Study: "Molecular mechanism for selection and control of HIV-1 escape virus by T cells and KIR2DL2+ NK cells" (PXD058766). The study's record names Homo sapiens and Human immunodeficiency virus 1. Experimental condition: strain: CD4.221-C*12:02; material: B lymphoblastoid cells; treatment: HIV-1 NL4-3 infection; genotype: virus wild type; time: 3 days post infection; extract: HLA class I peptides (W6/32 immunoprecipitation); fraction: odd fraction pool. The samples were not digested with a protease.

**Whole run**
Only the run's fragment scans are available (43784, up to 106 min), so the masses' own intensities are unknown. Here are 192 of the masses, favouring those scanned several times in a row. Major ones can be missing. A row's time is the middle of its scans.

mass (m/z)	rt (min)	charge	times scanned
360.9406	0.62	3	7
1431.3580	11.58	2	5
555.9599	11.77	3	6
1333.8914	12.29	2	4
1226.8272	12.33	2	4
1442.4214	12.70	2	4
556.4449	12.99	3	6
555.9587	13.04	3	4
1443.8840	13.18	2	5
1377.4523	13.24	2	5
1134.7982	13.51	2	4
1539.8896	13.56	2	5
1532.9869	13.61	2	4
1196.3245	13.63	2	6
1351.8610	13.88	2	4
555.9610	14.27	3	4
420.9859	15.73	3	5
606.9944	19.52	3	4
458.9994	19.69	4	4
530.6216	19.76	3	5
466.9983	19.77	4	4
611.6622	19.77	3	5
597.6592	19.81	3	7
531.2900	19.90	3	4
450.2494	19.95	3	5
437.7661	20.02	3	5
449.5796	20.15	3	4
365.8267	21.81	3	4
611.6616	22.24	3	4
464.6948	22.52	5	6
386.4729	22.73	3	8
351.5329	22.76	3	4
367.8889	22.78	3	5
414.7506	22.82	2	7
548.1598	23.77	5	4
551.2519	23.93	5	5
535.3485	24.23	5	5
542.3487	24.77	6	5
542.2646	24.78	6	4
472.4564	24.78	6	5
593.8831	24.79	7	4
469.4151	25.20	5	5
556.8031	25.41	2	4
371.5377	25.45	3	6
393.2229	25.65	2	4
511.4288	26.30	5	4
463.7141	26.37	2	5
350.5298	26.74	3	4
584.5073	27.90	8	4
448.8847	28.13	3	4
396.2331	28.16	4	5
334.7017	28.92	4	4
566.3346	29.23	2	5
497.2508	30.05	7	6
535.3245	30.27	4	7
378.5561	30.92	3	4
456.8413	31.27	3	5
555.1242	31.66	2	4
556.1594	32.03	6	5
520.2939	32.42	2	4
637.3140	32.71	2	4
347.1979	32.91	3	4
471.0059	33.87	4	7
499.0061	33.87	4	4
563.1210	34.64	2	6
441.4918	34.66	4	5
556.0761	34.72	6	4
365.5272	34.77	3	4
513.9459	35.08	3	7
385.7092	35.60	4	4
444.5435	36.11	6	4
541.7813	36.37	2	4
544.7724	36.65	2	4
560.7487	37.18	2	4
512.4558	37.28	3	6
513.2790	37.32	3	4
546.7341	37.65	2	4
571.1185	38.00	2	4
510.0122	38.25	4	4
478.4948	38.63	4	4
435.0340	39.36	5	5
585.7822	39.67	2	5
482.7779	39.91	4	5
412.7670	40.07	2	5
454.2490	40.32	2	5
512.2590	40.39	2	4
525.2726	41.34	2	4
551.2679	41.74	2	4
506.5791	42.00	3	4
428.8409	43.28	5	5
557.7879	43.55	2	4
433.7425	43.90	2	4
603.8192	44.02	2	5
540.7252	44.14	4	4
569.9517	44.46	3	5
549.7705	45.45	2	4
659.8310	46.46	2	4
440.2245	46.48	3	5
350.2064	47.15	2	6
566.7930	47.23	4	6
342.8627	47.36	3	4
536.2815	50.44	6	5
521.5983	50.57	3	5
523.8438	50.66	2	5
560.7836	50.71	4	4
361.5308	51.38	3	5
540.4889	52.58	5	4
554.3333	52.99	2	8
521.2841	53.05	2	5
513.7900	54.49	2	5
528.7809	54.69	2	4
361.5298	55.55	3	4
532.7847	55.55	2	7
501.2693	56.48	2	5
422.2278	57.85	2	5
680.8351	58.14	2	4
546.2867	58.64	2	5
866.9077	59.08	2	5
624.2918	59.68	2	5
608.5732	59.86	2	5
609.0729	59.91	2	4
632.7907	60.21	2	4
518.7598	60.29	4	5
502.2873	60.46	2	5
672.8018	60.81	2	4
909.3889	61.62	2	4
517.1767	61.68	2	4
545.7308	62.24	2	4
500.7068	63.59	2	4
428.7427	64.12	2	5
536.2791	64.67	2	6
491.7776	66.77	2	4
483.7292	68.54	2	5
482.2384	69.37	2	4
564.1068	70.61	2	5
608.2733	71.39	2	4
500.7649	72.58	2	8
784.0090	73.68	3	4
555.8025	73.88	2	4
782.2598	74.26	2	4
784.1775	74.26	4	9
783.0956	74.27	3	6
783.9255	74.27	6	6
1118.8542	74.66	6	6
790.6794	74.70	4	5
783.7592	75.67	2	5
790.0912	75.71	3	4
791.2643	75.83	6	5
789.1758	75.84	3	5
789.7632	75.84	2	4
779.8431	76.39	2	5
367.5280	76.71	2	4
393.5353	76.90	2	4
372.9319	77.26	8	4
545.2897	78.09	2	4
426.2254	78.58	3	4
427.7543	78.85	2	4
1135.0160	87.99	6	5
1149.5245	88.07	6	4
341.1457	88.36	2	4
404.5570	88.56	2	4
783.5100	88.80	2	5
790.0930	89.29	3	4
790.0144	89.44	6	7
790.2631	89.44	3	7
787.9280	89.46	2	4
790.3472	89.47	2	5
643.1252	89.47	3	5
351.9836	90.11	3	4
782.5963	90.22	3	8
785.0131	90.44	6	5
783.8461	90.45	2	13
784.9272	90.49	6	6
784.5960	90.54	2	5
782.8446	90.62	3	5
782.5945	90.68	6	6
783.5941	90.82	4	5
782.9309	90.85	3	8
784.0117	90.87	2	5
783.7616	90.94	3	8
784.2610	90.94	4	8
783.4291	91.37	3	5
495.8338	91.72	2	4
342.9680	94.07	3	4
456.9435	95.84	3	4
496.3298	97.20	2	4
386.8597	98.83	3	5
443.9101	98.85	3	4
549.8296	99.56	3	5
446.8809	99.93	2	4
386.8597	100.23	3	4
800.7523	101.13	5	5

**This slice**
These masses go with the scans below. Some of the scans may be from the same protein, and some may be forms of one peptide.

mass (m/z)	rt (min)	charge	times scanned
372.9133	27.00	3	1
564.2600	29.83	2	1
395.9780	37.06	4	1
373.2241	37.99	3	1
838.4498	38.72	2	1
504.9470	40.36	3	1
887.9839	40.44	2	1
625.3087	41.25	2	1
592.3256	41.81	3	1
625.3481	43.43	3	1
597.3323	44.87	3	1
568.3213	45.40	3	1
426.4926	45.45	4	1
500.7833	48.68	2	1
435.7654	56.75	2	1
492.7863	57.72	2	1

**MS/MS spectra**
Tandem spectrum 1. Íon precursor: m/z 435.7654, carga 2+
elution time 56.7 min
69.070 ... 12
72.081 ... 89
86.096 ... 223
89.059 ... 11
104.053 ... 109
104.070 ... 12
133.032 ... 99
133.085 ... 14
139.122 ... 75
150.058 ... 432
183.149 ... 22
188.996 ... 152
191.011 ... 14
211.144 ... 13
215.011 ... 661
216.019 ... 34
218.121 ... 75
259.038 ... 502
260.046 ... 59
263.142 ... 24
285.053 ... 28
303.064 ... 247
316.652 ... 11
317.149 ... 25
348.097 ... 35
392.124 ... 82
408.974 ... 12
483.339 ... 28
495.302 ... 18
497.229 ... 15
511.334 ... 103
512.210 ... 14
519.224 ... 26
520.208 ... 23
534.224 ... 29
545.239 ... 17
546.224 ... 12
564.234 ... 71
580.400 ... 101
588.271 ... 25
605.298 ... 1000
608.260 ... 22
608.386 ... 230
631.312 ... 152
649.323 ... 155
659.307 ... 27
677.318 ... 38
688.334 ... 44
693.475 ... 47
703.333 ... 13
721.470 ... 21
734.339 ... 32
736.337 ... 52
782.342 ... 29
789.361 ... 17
Peptide: AARVLPIM
Confidence in the match: 80%
Lower-ranked matches: something unlisted, 20%
From: Serine/threonine-protein phosphatase 2A 56 kDa regulatory subunit delta isoform (PPP2R5D, Q14738), if the peptide is right
Annotated peaks:
150.058 → y1+
608.386 → b6+
86.096 → Imm-L/I
104.053 → Imm-M
511.334 → b5+
72.081 → Imm-V
693.475 → a7+
483.339 → a5+
263.142 → y2+
721.470 → b7+

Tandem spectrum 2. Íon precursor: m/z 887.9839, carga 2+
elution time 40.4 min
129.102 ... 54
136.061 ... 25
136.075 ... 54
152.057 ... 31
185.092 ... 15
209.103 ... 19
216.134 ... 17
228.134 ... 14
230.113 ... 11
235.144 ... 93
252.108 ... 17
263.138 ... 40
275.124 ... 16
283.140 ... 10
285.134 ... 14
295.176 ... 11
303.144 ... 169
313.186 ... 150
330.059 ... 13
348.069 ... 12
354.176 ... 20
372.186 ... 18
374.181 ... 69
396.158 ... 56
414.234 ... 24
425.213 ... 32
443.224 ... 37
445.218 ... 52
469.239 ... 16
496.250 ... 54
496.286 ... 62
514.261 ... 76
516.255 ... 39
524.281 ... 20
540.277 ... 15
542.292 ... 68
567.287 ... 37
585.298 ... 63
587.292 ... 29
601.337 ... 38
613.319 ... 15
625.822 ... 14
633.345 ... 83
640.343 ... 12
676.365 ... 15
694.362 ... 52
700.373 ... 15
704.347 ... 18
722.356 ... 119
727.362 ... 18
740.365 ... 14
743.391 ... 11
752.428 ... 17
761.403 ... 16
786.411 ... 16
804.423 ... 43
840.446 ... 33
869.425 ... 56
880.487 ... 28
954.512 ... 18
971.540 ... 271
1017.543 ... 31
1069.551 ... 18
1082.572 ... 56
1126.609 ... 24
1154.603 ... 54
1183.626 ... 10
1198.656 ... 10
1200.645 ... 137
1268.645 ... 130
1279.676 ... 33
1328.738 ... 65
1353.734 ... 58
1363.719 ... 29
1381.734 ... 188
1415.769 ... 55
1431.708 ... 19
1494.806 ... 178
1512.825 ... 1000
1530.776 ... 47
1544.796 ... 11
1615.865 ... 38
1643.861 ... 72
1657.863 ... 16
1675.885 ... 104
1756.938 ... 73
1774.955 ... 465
Peptide: VYPSKTQPLQHHNLL
Confidence in the match: 99%
From: HLA class II histocompatibility antigen, DRB1 beta chain (HLA-DRB1, P01911) (or a close relative)
Annotated peaks:
1512.825 → y13+
1774.955 → precursor+
971.540 → y8+
1494.806 → y13-H2O+
313.186 → internal PSK
1200.645 → y10+
1675.885 → y14+
235.144 → a2+
633.345 → y5+
1643.861 → b14+
542.292 → internal PSKTQ
1328.738 → y11+
496.286 → y4+
1082.572 → y9-NH3+
1415.769 → y12+
136.075 → Imm-Y
1530.776 → b13+
804.423 → b7+
263.138 → b2+
1615.865 → a14+
1279.676 → b11+
414.234 → internal PSKT
954.512 → y8-NH3+
727.362 → internal PLQHHN
216.134 → internal SK
252.108 → internal HN
1657.863 → y14-H2O+
786.411 → b7-H2O+
761.403 → y6+
275.124 → internal HH
185.092 → internal PS
676.365 → b6+
613.319 → internal PLQHH
228.134 → internal NL
640.343 → b11++
295.176 → internal PSK-H2O
230.113 → internal TQ
1183.626 → y10-NH3+

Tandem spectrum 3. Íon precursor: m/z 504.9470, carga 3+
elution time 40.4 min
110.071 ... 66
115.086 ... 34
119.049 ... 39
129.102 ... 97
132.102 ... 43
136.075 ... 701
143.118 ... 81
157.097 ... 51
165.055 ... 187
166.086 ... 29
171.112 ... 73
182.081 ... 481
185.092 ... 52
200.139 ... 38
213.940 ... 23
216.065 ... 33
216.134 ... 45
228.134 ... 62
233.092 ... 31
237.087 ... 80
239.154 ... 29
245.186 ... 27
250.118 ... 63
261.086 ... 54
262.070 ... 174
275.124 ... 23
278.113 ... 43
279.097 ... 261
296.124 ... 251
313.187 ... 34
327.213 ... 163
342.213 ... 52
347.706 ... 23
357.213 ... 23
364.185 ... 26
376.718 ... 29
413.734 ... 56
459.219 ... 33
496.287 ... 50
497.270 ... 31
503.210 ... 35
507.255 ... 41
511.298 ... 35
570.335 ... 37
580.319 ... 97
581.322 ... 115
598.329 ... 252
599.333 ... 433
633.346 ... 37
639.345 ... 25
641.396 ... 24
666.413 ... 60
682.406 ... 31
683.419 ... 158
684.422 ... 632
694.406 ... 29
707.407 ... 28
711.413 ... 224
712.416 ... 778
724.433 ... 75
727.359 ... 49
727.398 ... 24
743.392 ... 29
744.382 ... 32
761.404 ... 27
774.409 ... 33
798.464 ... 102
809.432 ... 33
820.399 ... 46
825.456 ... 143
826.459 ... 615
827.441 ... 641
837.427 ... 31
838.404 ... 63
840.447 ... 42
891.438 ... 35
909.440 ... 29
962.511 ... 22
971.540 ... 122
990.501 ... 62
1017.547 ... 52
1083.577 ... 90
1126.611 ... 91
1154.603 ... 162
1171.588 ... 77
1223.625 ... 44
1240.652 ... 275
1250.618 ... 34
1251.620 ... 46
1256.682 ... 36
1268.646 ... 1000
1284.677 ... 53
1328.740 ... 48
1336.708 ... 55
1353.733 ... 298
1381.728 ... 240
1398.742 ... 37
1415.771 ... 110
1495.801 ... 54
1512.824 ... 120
Against scan 2, the neutral mass is about 262.13 Da lighter. Recurring here: that scan's y4+, y5+, y6+, y8+, y11+ and y12+. Moved by the same mass: that scan's b11+ to 1017.547 (b9+ here), b13+ to 1268.646 (b11+ here), b14+ to 1381.728 (b12+ here).
Peptide: PSKTQPLQHHNLL
Confidence in the match: 99%
From: HLA class II histocompatibility antigen, DRB1 beta chain (HLA-DRB1, P01911) (or a close relative)
Annotated peaks:
1268.646 → b11+
1353.733 → a12+
1240.652 → a11+
1381.728 → b12+
1154.603 → b10+
971.540 → y8+
1512.824 → precursor+
1415.771 → y12+
1126.611 → a10+
110.071 → Imm-H
1017.547 → b9+
185.092 → b2+
157.097 → b3++
496.287 → y4+
1328.740 → y11+
1251.620 → b11-NH3+
132.102 → y1+
1398.742 → y12-NH3+
633.346 → y5+
313.187 → b3+
744.382 → y6-NH3+
376.718 → b7++
245.186 → y2+
761.404 → y6+
639.345 → b6+

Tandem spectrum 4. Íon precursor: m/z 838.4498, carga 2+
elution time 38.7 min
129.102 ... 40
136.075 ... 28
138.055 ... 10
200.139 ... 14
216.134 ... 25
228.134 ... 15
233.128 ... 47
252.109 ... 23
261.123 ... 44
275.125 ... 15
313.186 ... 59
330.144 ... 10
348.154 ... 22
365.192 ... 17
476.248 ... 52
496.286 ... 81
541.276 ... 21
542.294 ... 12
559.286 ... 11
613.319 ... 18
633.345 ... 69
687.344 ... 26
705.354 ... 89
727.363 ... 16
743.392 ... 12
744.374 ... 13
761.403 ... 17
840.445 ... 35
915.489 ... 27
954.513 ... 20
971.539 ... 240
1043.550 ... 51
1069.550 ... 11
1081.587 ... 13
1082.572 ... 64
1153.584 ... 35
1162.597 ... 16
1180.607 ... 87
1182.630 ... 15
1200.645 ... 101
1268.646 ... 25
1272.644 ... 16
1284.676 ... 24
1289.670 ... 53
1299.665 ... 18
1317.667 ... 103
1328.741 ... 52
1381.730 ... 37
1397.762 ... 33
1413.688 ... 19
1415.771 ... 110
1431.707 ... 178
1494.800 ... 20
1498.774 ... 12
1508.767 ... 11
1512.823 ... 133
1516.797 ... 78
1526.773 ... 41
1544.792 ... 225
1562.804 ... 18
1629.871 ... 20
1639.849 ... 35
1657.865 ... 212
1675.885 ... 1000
Relative to scan 2, this peptide measures about 99.07 Da lighter. The peaks in common include that scan's y4+, y5+, y6+, y8+, y10+, y11+, y12+ and y13+. Shifted by that mass: that scan's b7+ to 705.354 (b6+ here), b11+ to 1180.607 (b10+ here), b13+ to 1431.707 (b12+ here), b14+ to 1544.792 (b13+ here).
Peptide: YPSKTQPLQHHNLL
Confidence in the match: 99%
From: HLA class II histocompatibility antigen, DRB1 beta chain (HLA-DRB1, P01911) (or a close relative)
Annotated peaks:
1675.885 → precursor+
971.539 → y8+
1544.792 → b13+
1431.707 → b12+
1512.823 → y13+
1415.771 → y12+
1317.667 → b11+
1200.645 → y10+
705.354 → b6+
1180.607 → b10+
496.286 → y4+
1516.797 → a13+
633.345 → y5+
1082.572 → y9-NH3+
313.186 → internal PSK
1289.670 → a11+
476.248 → b4+
1328.741 → y11+
1043.550 → b9+
233.128 → a2+
261.123 → b2+
1526.773 → b13-H2O+
1397.762 → y12-H2O+
136.075 → Imm-Y
915.489 → b8+
687.344 → b6-H2O+
216.134 → internal SK
252.109 → internal HN
348.154 → b3+
1494.800 → y13-H2O+
954.513 → y8-NH3+
1413.688 → b12-H2O+
1299.665 → b11-H2O+
613.319 → internal PLQHH
761.403 → y6+
365.192 → internal HNL
1162.597 → b10-H2O+
727.363 → internal PLQHHN
228.134 → internal NL
275.125 → internal HH
1182.630 → y10-H2O+
200.139 → internal NL-CO
744.374 → y6-NH3+
542.294 → internal PSKTQ
559.286 → b5-H2O+
330.144 → b3-H2O+

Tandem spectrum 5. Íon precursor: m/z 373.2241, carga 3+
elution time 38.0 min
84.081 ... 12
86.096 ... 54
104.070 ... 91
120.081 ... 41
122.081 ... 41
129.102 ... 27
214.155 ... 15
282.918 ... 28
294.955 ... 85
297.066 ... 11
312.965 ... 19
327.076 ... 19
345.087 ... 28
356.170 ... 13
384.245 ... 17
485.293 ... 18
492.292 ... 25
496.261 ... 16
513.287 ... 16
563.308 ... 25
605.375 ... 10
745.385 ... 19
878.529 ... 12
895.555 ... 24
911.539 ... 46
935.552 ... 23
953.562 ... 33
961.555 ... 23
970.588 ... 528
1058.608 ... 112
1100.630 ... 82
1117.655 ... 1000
Peptide: RAREILRGF
Confidence in the match: 90%
From: Retinal rod rhodopsin-sensitive cGMP 3',5'-cyclic phosphodiesterase subunit delta (PDE6D, O43924)
Annotated peaks:
1117.655 → precursor+
86.096 → Imm-L/I
120.081 → Imm-F
492.292 → y4+
895.555 → b7+
935.552 → b8-NH3+
961.555 → y8+
485.293 → a4+
384.245 → b3+
496.261 → b4-NH3+
513.287 → b4+
878.529 → b7-NH3+
605.375 → y5+

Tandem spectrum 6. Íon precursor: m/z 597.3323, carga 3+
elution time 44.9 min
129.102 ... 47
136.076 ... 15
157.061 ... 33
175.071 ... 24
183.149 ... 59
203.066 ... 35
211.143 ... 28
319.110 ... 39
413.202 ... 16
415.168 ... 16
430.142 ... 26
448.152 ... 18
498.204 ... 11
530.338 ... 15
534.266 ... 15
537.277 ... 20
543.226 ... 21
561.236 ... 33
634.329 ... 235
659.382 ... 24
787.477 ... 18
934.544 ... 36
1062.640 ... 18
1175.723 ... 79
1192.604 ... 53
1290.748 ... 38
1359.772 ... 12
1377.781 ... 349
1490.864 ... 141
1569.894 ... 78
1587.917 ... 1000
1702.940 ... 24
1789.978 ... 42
Peptide: SDPLSDLKFKEVKRAG
Confidence in the match: 99%
From: Serine/threonine-protein phosphatase 2A 56 kDa regulatory subunit delta isoform (PPP2R5D, Q14738)
Annotated peaks:
1587.917 → y14+
1377.781 → y12+
1490.864 → y13+
1175.723 → y10+
1569.894 → y14-H2O+
183.149 → internal PL-CO
1789.978 → precursor+
1290.748 → y11+
934.544 → y8+
203.066 → b2+
211.143 → internal PL
659.382 → y6+
1702.940 → y15+
175.071 → a2+
1062.640 → y9+
787.477 → y7+
413.202 → b4+
530.338 → y5+
1359.772 → y12-H2O+

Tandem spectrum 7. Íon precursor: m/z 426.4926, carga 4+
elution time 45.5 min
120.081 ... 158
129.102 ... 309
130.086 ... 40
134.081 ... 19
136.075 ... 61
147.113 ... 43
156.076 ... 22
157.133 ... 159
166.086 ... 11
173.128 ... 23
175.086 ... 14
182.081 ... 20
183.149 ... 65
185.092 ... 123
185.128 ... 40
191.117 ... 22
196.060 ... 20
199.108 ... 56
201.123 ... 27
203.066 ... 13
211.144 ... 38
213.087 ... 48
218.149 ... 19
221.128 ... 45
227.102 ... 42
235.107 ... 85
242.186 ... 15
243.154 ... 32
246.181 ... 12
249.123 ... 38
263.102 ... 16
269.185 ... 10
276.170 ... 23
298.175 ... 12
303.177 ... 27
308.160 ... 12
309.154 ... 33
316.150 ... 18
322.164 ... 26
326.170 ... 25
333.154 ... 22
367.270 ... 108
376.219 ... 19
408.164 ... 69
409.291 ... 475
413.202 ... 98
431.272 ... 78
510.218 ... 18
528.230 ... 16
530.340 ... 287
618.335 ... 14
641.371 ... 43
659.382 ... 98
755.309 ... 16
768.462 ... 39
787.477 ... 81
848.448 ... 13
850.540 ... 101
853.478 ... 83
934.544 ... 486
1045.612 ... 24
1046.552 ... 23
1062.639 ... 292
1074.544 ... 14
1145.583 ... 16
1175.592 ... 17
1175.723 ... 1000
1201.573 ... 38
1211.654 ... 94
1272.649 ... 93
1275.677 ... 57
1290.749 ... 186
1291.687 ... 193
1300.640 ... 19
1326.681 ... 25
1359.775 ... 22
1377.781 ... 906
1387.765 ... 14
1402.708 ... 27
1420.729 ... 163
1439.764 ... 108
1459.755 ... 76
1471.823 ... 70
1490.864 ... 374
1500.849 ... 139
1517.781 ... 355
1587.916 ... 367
Against scan 6, the neutral mass is about 87.03 Da lighter. Shared peaks include that scan's y7+, y8+, y9+, y10+, y11+, y12+, y13+ and y14+. Shifted by that mass: that scan's b4+ to 326.170 (b3+ here).
Peptide: DPLSDLKFKEVKRAG
Confidence in the match: 99%
From: Serine/threonine-protein phosphatase 2A 56 kDa regulatory subunit delta isoform (PPP2R5D, Q14738)
Annotated peaks:
1175.723 → y10+
1377.781 → y12+
934.544 → y8+
1490.864 → y13+
1587.916 → y14+
1062.639 → y9+
530.340 → y5+
1290.749 → y11+
120.081 → Imm-F
185.092 → a2+
659.382 → y6+
413.202 → b4+
787.477 → y7+
431.272 → y4+
183.149 → internal PL-CO
213.087 → b2+
641.371 → y6-H2O+
211.144 → internal PL
303.177 → y3+
201.123 → internal LS
326.170 → b3+
1045.612 → y9-NH3+
173.128 → internal LS-CO
276.170 → internal KF
1359.775 → y12-H2O+
316.150 → internal LSD
510.218 → b5-H2O+
528.230 → b5+
242.186 → internal LK
203.066 → internal SD
308.160 → b3-H2O+
298.175 → a3+

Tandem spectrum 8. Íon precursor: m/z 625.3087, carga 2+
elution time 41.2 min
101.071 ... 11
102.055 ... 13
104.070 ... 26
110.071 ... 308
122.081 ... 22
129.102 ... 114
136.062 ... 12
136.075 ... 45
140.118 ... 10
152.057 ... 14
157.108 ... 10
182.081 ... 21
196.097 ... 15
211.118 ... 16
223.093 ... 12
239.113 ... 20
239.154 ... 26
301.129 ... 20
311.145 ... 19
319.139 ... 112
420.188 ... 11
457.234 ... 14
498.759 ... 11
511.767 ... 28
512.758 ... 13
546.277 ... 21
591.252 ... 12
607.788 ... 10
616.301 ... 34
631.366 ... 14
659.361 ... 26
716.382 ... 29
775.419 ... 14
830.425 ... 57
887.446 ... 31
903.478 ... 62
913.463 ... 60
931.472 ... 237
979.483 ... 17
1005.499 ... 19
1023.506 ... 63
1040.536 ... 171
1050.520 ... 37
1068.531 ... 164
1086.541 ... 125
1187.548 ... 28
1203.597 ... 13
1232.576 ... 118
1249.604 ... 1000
Peptide: RAFGNLGNTHY
Confidence in the match: 99%
From: G-protein-signaling modulator 2 (GPSM2, P81274)
Annotated peaks:
1249.604 → precursor+
110.071 → Imm-H
931.472 → b9+
1040.536 → a10+
1068.531 → b10+
319.139 → y2+
903.478 → a9+
913.463 → b9-H2O+
830.425 → b8+
136.075 → Imm-Y
1050.520 → b10-H2O+
616.301 → precursor-H2O++
716.382 → b7+
659.361 → b6+
182.081 → y1+
546.277 → b5+
301.129 → y2-H2O+
211.118 → b2-NH3+
457.234 → b9-H2O++
631.366 → a6+
591.252 → y5+
420.188 → y3+

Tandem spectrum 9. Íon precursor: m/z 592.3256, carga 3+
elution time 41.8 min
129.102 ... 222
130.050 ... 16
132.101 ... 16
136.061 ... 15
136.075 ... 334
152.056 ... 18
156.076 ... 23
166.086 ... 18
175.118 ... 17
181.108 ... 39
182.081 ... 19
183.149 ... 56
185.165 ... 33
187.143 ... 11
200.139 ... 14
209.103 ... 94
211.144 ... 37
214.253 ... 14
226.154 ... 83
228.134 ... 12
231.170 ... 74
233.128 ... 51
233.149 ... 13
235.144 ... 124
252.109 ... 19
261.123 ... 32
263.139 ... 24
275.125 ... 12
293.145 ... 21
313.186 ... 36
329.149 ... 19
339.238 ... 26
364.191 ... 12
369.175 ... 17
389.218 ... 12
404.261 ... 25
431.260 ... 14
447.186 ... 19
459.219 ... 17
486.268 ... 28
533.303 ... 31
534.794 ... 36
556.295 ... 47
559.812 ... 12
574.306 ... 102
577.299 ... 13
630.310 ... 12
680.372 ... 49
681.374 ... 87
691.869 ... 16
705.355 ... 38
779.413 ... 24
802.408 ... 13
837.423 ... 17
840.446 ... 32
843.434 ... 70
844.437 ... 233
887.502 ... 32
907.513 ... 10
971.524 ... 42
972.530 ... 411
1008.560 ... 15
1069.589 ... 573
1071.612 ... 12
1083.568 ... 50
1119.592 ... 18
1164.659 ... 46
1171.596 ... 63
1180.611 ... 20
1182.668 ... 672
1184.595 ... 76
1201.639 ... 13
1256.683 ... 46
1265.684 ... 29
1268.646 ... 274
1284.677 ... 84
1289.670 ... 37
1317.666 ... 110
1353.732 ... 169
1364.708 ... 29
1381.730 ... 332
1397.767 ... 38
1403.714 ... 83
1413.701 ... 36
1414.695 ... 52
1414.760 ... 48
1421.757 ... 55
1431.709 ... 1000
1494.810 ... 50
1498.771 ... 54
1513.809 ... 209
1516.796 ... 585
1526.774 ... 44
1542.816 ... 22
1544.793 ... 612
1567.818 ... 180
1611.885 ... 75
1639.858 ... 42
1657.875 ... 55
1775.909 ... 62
Compared with scan 4, the neutral mass is about 99.07 Da heavier. Shared peaks include scan 4's b2+, b6+, b10+, b11+, b12+ and b13+. Shifted by that mass: scan 4's y13+ to 1611.885 (y14+ here).
Peptide: YPSKTQPLQHHNLLV
Confidence in the match: 99%
From: HLA class II histocompatibility antigen, DRB1 beta chain (HLA-DRB1, P01911) (or a close relative)
Annotated peaks:
1431.709 → b12+
1544.793 → b13+
1516.796 → a13+
136.075 → Imm-Y
1317.666 → b11+
1403.714 → a12+
1611.885 → y14+
231.170 → y2+
1657.875 → b14+
1414.695 → b12-NH3+
233.128 → a2+
1526.774 → b13-H2O+
1639.858 → b14-H2O+
705.355 → b6+
1289.670 → a11+
1413.701 → b12-H2O+
313.186 → internal PSK
261.123 → b2+
1180.611 → b10+
459.219 → b4-NH3+
577.299 → b5+
802.408 → b7+

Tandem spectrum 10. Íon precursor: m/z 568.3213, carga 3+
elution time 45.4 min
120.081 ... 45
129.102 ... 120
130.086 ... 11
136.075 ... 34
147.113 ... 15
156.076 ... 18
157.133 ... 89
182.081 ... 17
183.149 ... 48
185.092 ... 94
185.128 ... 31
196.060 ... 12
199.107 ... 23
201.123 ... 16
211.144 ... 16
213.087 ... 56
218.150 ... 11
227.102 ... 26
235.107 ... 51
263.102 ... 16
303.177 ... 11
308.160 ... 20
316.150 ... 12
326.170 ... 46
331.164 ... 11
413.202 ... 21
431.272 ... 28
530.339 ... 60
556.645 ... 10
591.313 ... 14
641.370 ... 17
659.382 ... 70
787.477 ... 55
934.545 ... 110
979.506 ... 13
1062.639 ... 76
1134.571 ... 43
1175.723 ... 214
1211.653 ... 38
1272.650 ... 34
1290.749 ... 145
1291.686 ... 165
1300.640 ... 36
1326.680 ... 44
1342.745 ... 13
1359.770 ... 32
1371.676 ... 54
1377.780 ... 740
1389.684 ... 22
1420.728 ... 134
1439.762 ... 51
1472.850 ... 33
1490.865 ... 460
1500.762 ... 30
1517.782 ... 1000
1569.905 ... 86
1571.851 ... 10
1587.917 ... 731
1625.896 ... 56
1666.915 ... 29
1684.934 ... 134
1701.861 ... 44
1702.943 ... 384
The same neutral mass as scan 7, in a different charge state and at about the same time. The peaks in common include that scan's y7+, y8+, y9+, y10+, y11+, y12+, y13+ and y14+.
Peptide: DPLSDLKFKEVKRAG
Confidence in the match: 99%
From: Serine/threonine-protein phosphatase 2A 56 kDa regulatory subunit delta isoform (PPP2R5D, Q14738)
Annotated peaks:
1377.780 → y12+
1587.917 → y14+
1490.865 → y13+
1702.943 → precursor+
1175.723 → y10+
1290.749 → y11+
934.545 → y8+
185.092 → a2+
1569.905 → y14-H2O+
1062.639 → y9+
659.382 → y6+
530.339 → y5+
213.087 → b2+
787.477 → y7+
183.149 → internal PL-CO
326.170 → b3+
120.081 → Imm-F
1472.850 → y13-H2O+
1359.770 → y12-H2O+
431.272 → y4+
413.202 → b4+
308.160 → b3-H2O+
641.370 → y6-H2O+
211.144 → internal PL
201.123 → internal LS
316.150 → internal LSD
303.177 → y3+

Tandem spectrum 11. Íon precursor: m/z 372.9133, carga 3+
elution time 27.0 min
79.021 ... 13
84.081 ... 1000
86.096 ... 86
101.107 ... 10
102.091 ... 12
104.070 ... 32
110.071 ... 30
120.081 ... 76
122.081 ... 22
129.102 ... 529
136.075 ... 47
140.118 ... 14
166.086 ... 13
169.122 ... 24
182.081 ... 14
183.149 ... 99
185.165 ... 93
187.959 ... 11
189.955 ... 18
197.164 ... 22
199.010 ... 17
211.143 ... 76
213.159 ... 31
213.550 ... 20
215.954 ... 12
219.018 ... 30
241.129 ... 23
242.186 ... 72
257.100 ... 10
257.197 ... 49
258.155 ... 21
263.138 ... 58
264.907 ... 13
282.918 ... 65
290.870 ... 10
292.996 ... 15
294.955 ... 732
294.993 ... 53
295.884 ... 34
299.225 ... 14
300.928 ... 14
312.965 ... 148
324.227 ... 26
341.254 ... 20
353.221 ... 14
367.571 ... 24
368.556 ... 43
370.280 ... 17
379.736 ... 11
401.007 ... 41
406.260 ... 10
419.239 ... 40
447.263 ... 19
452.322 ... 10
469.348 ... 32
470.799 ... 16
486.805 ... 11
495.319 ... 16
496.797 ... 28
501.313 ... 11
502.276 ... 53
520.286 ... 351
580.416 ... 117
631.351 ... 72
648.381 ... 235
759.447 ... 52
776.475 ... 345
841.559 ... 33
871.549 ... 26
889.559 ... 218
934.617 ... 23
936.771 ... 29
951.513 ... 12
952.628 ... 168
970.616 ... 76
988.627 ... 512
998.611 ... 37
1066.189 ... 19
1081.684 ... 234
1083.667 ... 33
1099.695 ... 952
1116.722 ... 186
Peptide: KVIKKTRPF
Confidence in the match: 99%
From: DmX-like protein 1 (DMXL1, Q9Y485)
Annotated peaks:
84.081 → Imm-K-NH3
988.627 → y8+
520.286 → y4+
776.475 → y6+
648.381 → y5+
889.559 → y7+
1116.722 → precursor+
580.416 → b5-NH3+
86.096 → Imm-L/I
120.081 → Imm-F
211.143 → b2-NH3+
970.616 → y8-H2O+
631.351 → y5-NH3+
263.138 → y2+
502.276 → y4-H2O+
759.447 → y6-NH3+
419.239 → y3+
469.348 → b4+
871.549 → y7-H2O+
324.227 → b3-NH3+
934.617 → b8-NH3+
341.254 → b3+
370.280 → internal IKK
299.225 → b5++
166.086 → y1+
379.736 → y6-H2O++
452.322 → b4-NH3+
101.107 → a1+

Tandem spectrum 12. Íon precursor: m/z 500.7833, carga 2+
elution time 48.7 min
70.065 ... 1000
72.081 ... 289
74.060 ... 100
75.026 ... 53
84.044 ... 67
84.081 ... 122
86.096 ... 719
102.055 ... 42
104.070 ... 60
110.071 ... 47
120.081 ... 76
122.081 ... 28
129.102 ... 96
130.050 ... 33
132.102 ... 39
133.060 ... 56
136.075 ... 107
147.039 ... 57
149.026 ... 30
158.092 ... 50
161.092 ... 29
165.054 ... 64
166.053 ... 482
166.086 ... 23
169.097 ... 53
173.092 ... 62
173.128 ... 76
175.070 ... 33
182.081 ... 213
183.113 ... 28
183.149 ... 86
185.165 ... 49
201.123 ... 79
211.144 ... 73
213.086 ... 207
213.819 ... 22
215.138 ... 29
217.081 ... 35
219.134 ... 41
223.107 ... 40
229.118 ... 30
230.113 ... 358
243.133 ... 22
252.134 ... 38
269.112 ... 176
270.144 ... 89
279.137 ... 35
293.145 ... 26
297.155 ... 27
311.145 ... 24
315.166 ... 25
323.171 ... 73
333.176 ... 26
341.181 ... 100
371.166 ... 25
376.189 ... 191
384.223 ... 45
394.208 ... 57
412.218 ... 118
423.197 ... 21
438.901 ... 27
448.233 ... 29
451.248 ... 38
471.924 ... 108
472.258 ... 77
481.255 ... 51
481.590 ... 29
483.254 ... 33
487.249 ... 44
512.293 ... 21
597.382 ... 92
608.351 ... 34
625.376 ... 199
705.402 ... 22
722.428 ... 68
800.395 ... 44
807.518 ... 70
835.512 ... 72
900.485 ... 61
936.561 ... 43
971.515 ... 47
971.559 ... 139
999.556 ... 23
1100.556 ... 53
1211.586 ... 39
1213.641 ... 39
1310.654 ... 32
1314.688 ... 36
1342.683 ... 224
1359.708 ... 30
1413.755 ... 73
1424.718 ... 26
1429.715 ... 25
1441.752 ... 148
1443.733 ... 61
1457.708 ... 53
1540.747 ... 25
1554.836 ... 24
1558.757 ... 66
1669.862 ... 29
Peptide: NAARVLPIM(+15.99)
Confidence in the match: 95%
From: Serine/threonine-protein phosphatase 2A 56 kDa regulatory subunit delta isoform (PPP2R5D, Q14738)
Annotated peaks:
70.065 → Imm-P
86.096 → Imm-L/I
166.053 → y1+
72.081 → Imm-V
625.376 → b6+
376.189 → y3+
597.382 → a6+
835.512 → b8+
807.518 → a8+
722.428 → b7+
158.092 → a2+
102.055 → y1-CH4SO+
279.137 → y2+
608.351 → b6-NH3+
215.138 → y2-CH4SO+
705.402 → b7-NH3+
512.293 → b5+

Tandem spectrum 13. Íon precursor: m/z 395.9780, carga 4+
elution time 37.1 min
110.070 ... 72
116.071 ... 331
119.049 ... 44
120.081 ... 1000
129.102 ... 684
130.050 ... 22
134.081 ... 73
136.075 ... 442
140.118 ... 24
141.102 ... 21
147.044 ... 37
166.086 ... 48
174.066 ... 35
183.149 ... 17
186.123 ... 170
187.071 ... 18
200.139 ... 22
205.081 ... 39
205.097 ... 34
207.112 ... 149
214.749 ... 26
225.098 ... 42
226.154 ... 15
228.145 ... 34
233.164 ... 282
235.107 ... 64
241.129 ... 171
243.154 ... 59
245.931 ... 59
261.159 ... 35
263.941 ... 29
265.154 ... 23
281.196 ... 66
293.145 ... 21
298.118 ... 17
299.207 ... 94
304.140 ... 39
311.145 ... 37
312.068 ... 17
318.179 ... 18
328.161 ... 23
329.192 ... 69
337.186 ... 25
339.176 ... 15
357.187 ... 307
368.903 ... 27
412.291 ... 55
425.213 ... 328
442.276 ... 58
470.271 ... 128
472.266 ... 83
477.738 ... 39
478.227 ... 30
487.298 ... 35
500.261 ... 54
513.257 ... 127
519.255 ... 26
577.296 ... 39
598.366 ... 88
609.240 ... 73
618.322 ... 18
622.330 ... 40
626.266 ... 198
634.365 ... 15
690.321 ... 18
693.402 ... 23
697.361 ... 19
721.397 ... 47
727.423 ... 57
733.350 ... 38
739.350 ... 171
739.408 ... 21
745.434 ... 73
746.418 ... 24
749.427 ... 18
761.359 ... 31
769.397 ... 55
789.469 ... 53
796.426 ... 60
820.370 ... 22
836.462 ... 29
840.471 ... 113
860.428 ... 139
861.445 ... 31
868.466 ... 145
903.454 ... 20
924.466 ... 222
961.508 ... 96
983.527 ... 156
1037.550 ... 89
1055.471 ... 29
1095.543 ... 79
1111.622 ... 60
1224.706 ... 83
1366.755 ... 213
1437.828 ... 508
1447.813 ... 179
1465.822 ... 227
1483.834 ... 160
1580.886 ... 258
Peptide: RAEIKFSSYRKVP
Confidence in the match: 99%
From: Prostaglandin E synthase 2 (PTGES2, Q9H7Z7)
Annotated peaks:
120.081 → Imm-F
1437.828 → a12+
136.075 → Imm-Y
116.071 → y1+
357.187 → b3+
1580.886 → precursor+
1465.822 → b12+
1366.755 → b11+
1447.813 → b12-H2O+
983.527 → y8+
470.271 → b4+
598.366 → b5+
1224.706 → y10+
745.434 → b6+
329.192 → a3+
1111.622 → y9+
442.276 → a4+
727.423 → b6-H2O+
228.145 → b2+
836.462 → y7+
749.427 → y6+
339.176 → b3-H2O+

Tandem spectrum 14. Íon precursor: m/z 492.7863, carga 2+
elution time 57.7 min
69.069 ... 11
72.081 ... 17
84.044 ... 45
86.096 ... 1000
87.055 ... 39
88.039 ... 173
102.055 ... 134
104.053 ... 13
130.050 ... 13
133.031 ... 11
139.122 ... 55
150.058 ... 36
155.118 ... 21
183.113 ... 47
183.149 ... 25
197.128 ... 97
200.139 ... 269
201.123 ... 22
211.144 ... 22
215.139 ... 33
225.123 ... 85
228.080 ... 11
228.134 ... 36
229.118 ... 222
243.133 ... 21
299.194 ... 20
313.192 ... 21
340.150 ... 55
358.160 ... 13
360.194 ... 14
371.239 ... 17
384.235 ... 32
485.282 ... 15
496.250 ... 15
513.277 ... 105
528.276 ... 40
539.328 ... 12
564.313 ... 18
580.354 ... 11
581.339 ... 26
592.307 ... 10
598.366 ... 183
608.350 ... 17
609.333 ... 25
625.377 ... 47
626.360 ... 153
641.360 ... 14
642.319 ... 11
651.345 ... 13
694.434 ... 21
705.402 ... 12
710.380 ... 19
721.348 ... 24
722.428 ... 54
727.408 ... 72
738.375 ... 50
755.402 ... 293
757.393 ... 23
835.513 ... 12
Compared with scan 12, this peptide measures about 15.99 Da lighter. Recurring here: scan 12's b6+, b7+ and b8+. Moved by the same mass: that scan's y1+ to 150.058, y3+ to 360.194.
Peptide: NAARVLPIM
Confidence in the match: 85%
Lower-ranked matches: something unlisted, 15%
From: Serine/threonine-protein phosphatase 2A 56 kDa regulatory subunit delta isoform (PPP2R5D, Q14738)
Annotated peaks:
86.096 → Imm-L/I
722.428 → b7+
625.377 → b6+
87.055 → a1+
150.058 → y1+
313.192 → b6++
694.434 → a7+
608.350 → b6-NH3+
72.081 → Imm-V
360.194 → y3+
104.053 → Imm-M
705.402 → b7-NH3+
835.513 → b8+

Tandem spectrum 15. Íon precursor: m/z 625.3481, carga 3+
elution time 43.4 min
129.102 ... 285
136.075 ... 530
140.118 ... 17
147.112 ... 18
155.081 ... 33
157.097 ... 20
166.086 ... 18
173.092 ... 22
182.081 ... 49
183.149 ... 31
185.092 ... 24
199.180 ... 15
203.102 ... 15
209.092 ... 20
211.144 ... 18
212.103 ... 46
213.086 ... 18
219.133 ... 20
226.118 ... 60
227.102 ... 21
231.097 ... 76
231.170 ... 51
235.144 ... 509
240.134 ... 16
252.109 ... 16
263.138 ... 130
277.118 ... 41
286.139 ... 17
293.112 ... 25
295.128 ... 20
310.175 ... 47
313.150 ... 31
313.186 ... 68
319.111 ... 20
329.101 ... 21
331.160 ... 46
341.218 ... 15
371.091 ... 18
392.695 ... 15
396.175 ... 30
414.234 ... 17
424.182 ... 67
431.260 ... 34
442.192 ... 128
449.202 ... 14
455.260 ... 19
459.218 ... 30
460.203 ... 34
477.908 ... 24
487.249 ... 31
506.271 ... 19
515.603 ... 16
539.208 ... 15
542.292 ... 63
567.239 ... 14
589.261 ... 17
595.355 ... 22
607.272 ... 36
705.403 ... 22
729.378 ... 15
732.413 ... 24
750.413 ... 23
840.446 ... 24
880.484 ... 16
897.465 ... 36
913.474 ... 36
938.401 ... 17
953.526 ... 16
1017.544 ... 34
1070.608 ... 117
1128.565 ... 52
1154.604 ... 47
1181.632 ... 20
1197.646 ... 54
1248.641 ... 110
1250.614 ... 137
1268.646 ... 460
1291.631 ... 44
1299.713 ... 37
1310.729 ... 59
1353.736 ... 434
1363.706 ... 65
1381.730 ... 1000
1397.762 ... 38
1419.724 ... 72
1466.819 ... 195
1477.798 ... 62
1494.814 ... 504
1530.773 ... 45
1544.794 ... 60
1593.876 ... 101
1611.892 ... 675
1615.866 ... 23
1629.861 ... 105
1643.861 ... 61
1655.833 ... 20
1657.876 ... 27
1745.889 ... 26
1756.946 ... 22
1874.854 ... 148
Against scan 9, this peptide measures about 99.07 Da heavier. The peaks in common include that scan's y2+ and y14+. Shifted by that mass: that scan's b12+ to 1530.773 (b13+ here), b13+ to 1643.861 (b14+ here), b14+ to 1756.946 (b15+ here).
Peptide: VYPSKTQPLQHHNLLV
Confidence in the match: 99%
From: HLA class II histocompatibility antigen, DRB1 beta chain (HLA-DRB1, P01911) (or a close relative)
Annotated peaks:
1611.892 → y14+
136.075 → Imm-Y
235.144 → a2+
263.138 → b2+
1070.608 → y9+
1593.876 → y14-H2O+
313.186 → internal PSK
542.292 → internal PSKTQ
1643.861 → b14+
231.170 → y2+
1530.773 → b13+
1299.713 → y11+
732.413 → y6+
1615.866 → a14+
1756.946 → b15+
705.403 → y12-H2O++
595.355 → y5+
1181.632 → y10-NH3+
455.260 → internal KTQP
414.234 → internal PSKT
341.218 → internal NLL

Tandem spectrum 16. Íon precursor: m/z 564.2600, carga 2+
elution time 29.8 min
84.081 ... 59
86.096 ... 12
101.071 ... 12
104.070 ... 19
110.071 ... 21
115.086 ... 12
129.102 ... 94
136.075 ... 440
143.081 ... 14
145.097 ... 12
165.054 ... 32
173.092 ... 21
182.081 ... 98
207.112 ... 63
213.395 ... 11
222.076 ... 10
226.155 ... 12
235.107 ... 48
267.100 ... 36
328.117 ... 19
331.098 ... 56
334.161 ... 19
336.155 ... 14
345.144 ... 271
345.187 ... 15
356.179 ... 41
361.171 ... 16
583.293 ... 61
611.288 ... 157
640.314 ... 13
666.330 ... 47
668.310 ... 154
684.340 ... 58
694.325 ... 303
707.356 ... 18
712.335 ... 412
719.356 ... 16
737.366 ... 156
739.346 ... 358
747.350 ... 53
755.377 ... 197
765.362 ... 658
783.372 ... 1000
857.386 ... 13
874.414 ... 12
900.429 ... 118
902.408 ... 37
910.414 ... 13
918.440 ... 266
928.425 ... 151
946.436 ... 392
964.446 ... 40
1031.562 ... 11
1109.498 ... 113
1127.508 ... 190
Peptide: STREHTAYY
Confidence in the match: 99%
From: Cytochrome b-c1 complex subunit 1, mitochondrial (UQCRC1, P31930)
Annotated peaks:
783.372 → b7+
765.362 → b7-H2O+
136.075 → Imm-Y
712.335 → b6+
946.436 → b8+
694.325 → b6-H2O+
345.144 → y2+
918.440 → a8+
755.377 → a7+
1127.508 → precursor+
611.288 → b5+
928.425 → b8-H2O+
182.081 → y1+
207.112 → internal AY-CO
583.293 → a5+
684.340 → a6+
235.107 → internal AY
110.071 → Imm-H
173.092 → internal TA
345.187 → b3+
336.155 → internal TAY
145.097 → internal TA-CO

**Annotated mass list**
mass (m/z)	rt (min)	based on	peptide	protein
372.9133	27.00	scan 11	KVIKKTRPF	DMXL1
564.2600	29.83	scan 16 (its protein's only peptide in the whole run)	STREHTAYY	UQCRC1 (rests on one peptide)
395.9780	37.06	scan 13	RAEIKFSSYRKVP	PTGES2
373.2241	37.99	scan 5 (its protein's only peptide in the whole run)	RAREILRGF	PDE6D (rests on one peptide)
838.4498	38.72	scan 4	YPSKTQPLQHHNLL	HLA-DRB1 (or a close relative)
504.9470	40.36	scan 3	PSKTQPLQHHNLL	HLA-DRB1 (or a close relative)
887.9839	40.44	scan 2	VYPSKTQPLQHHNLL	HLA-DRB1 (or a close relative)
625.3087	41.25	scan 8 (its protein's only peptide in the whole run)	RAFGNLGNTHY	GPSM2 (rests on one peptide)
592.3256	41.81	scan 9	YPSKTQPLQHHNLLV	HLA-DRB1 (or a close relative)
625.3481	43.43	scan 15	VYPSKTQPLQHHNLLV	HLA-DRB1 (or a close relative)
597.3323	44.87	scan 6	SDPLSDLKFKEVKRAG	PPP2R5D
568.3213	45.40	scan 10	DPLSDLKFKEVKRAG	PPP2R5D
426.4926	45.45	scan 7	DPLSDLKFKEVKRAG	PPP2R5D
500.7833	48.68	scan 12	NAARVLPIM(+15.99)	PPP2R5D
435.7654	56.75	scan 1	AARVLPIM (uncertain)	PPP2R5D, if the peptide is right
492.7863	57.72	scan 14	NAARVLPIM	PPP2R5D

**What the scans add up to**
- Scans 2, 3, 4, 9 and 15: 5 peptides of HLA class II histocompatibility antigen, DRB1 beta chain (HLA-DRB1, P01911). These scans cover residues 130-145 of its 266 residues. Each could also come from a close relative.
- Scans 6, 7, 10, 12 and 14: 3 peptides of Serine/threonine-protein phosphatase 2A 56 kDa regulatory subunit delta isoform (PPP2R5D, Q14738). These scans cover residues 133-148 and 438-446 of its 602 residues. Scan 1 may belong here too.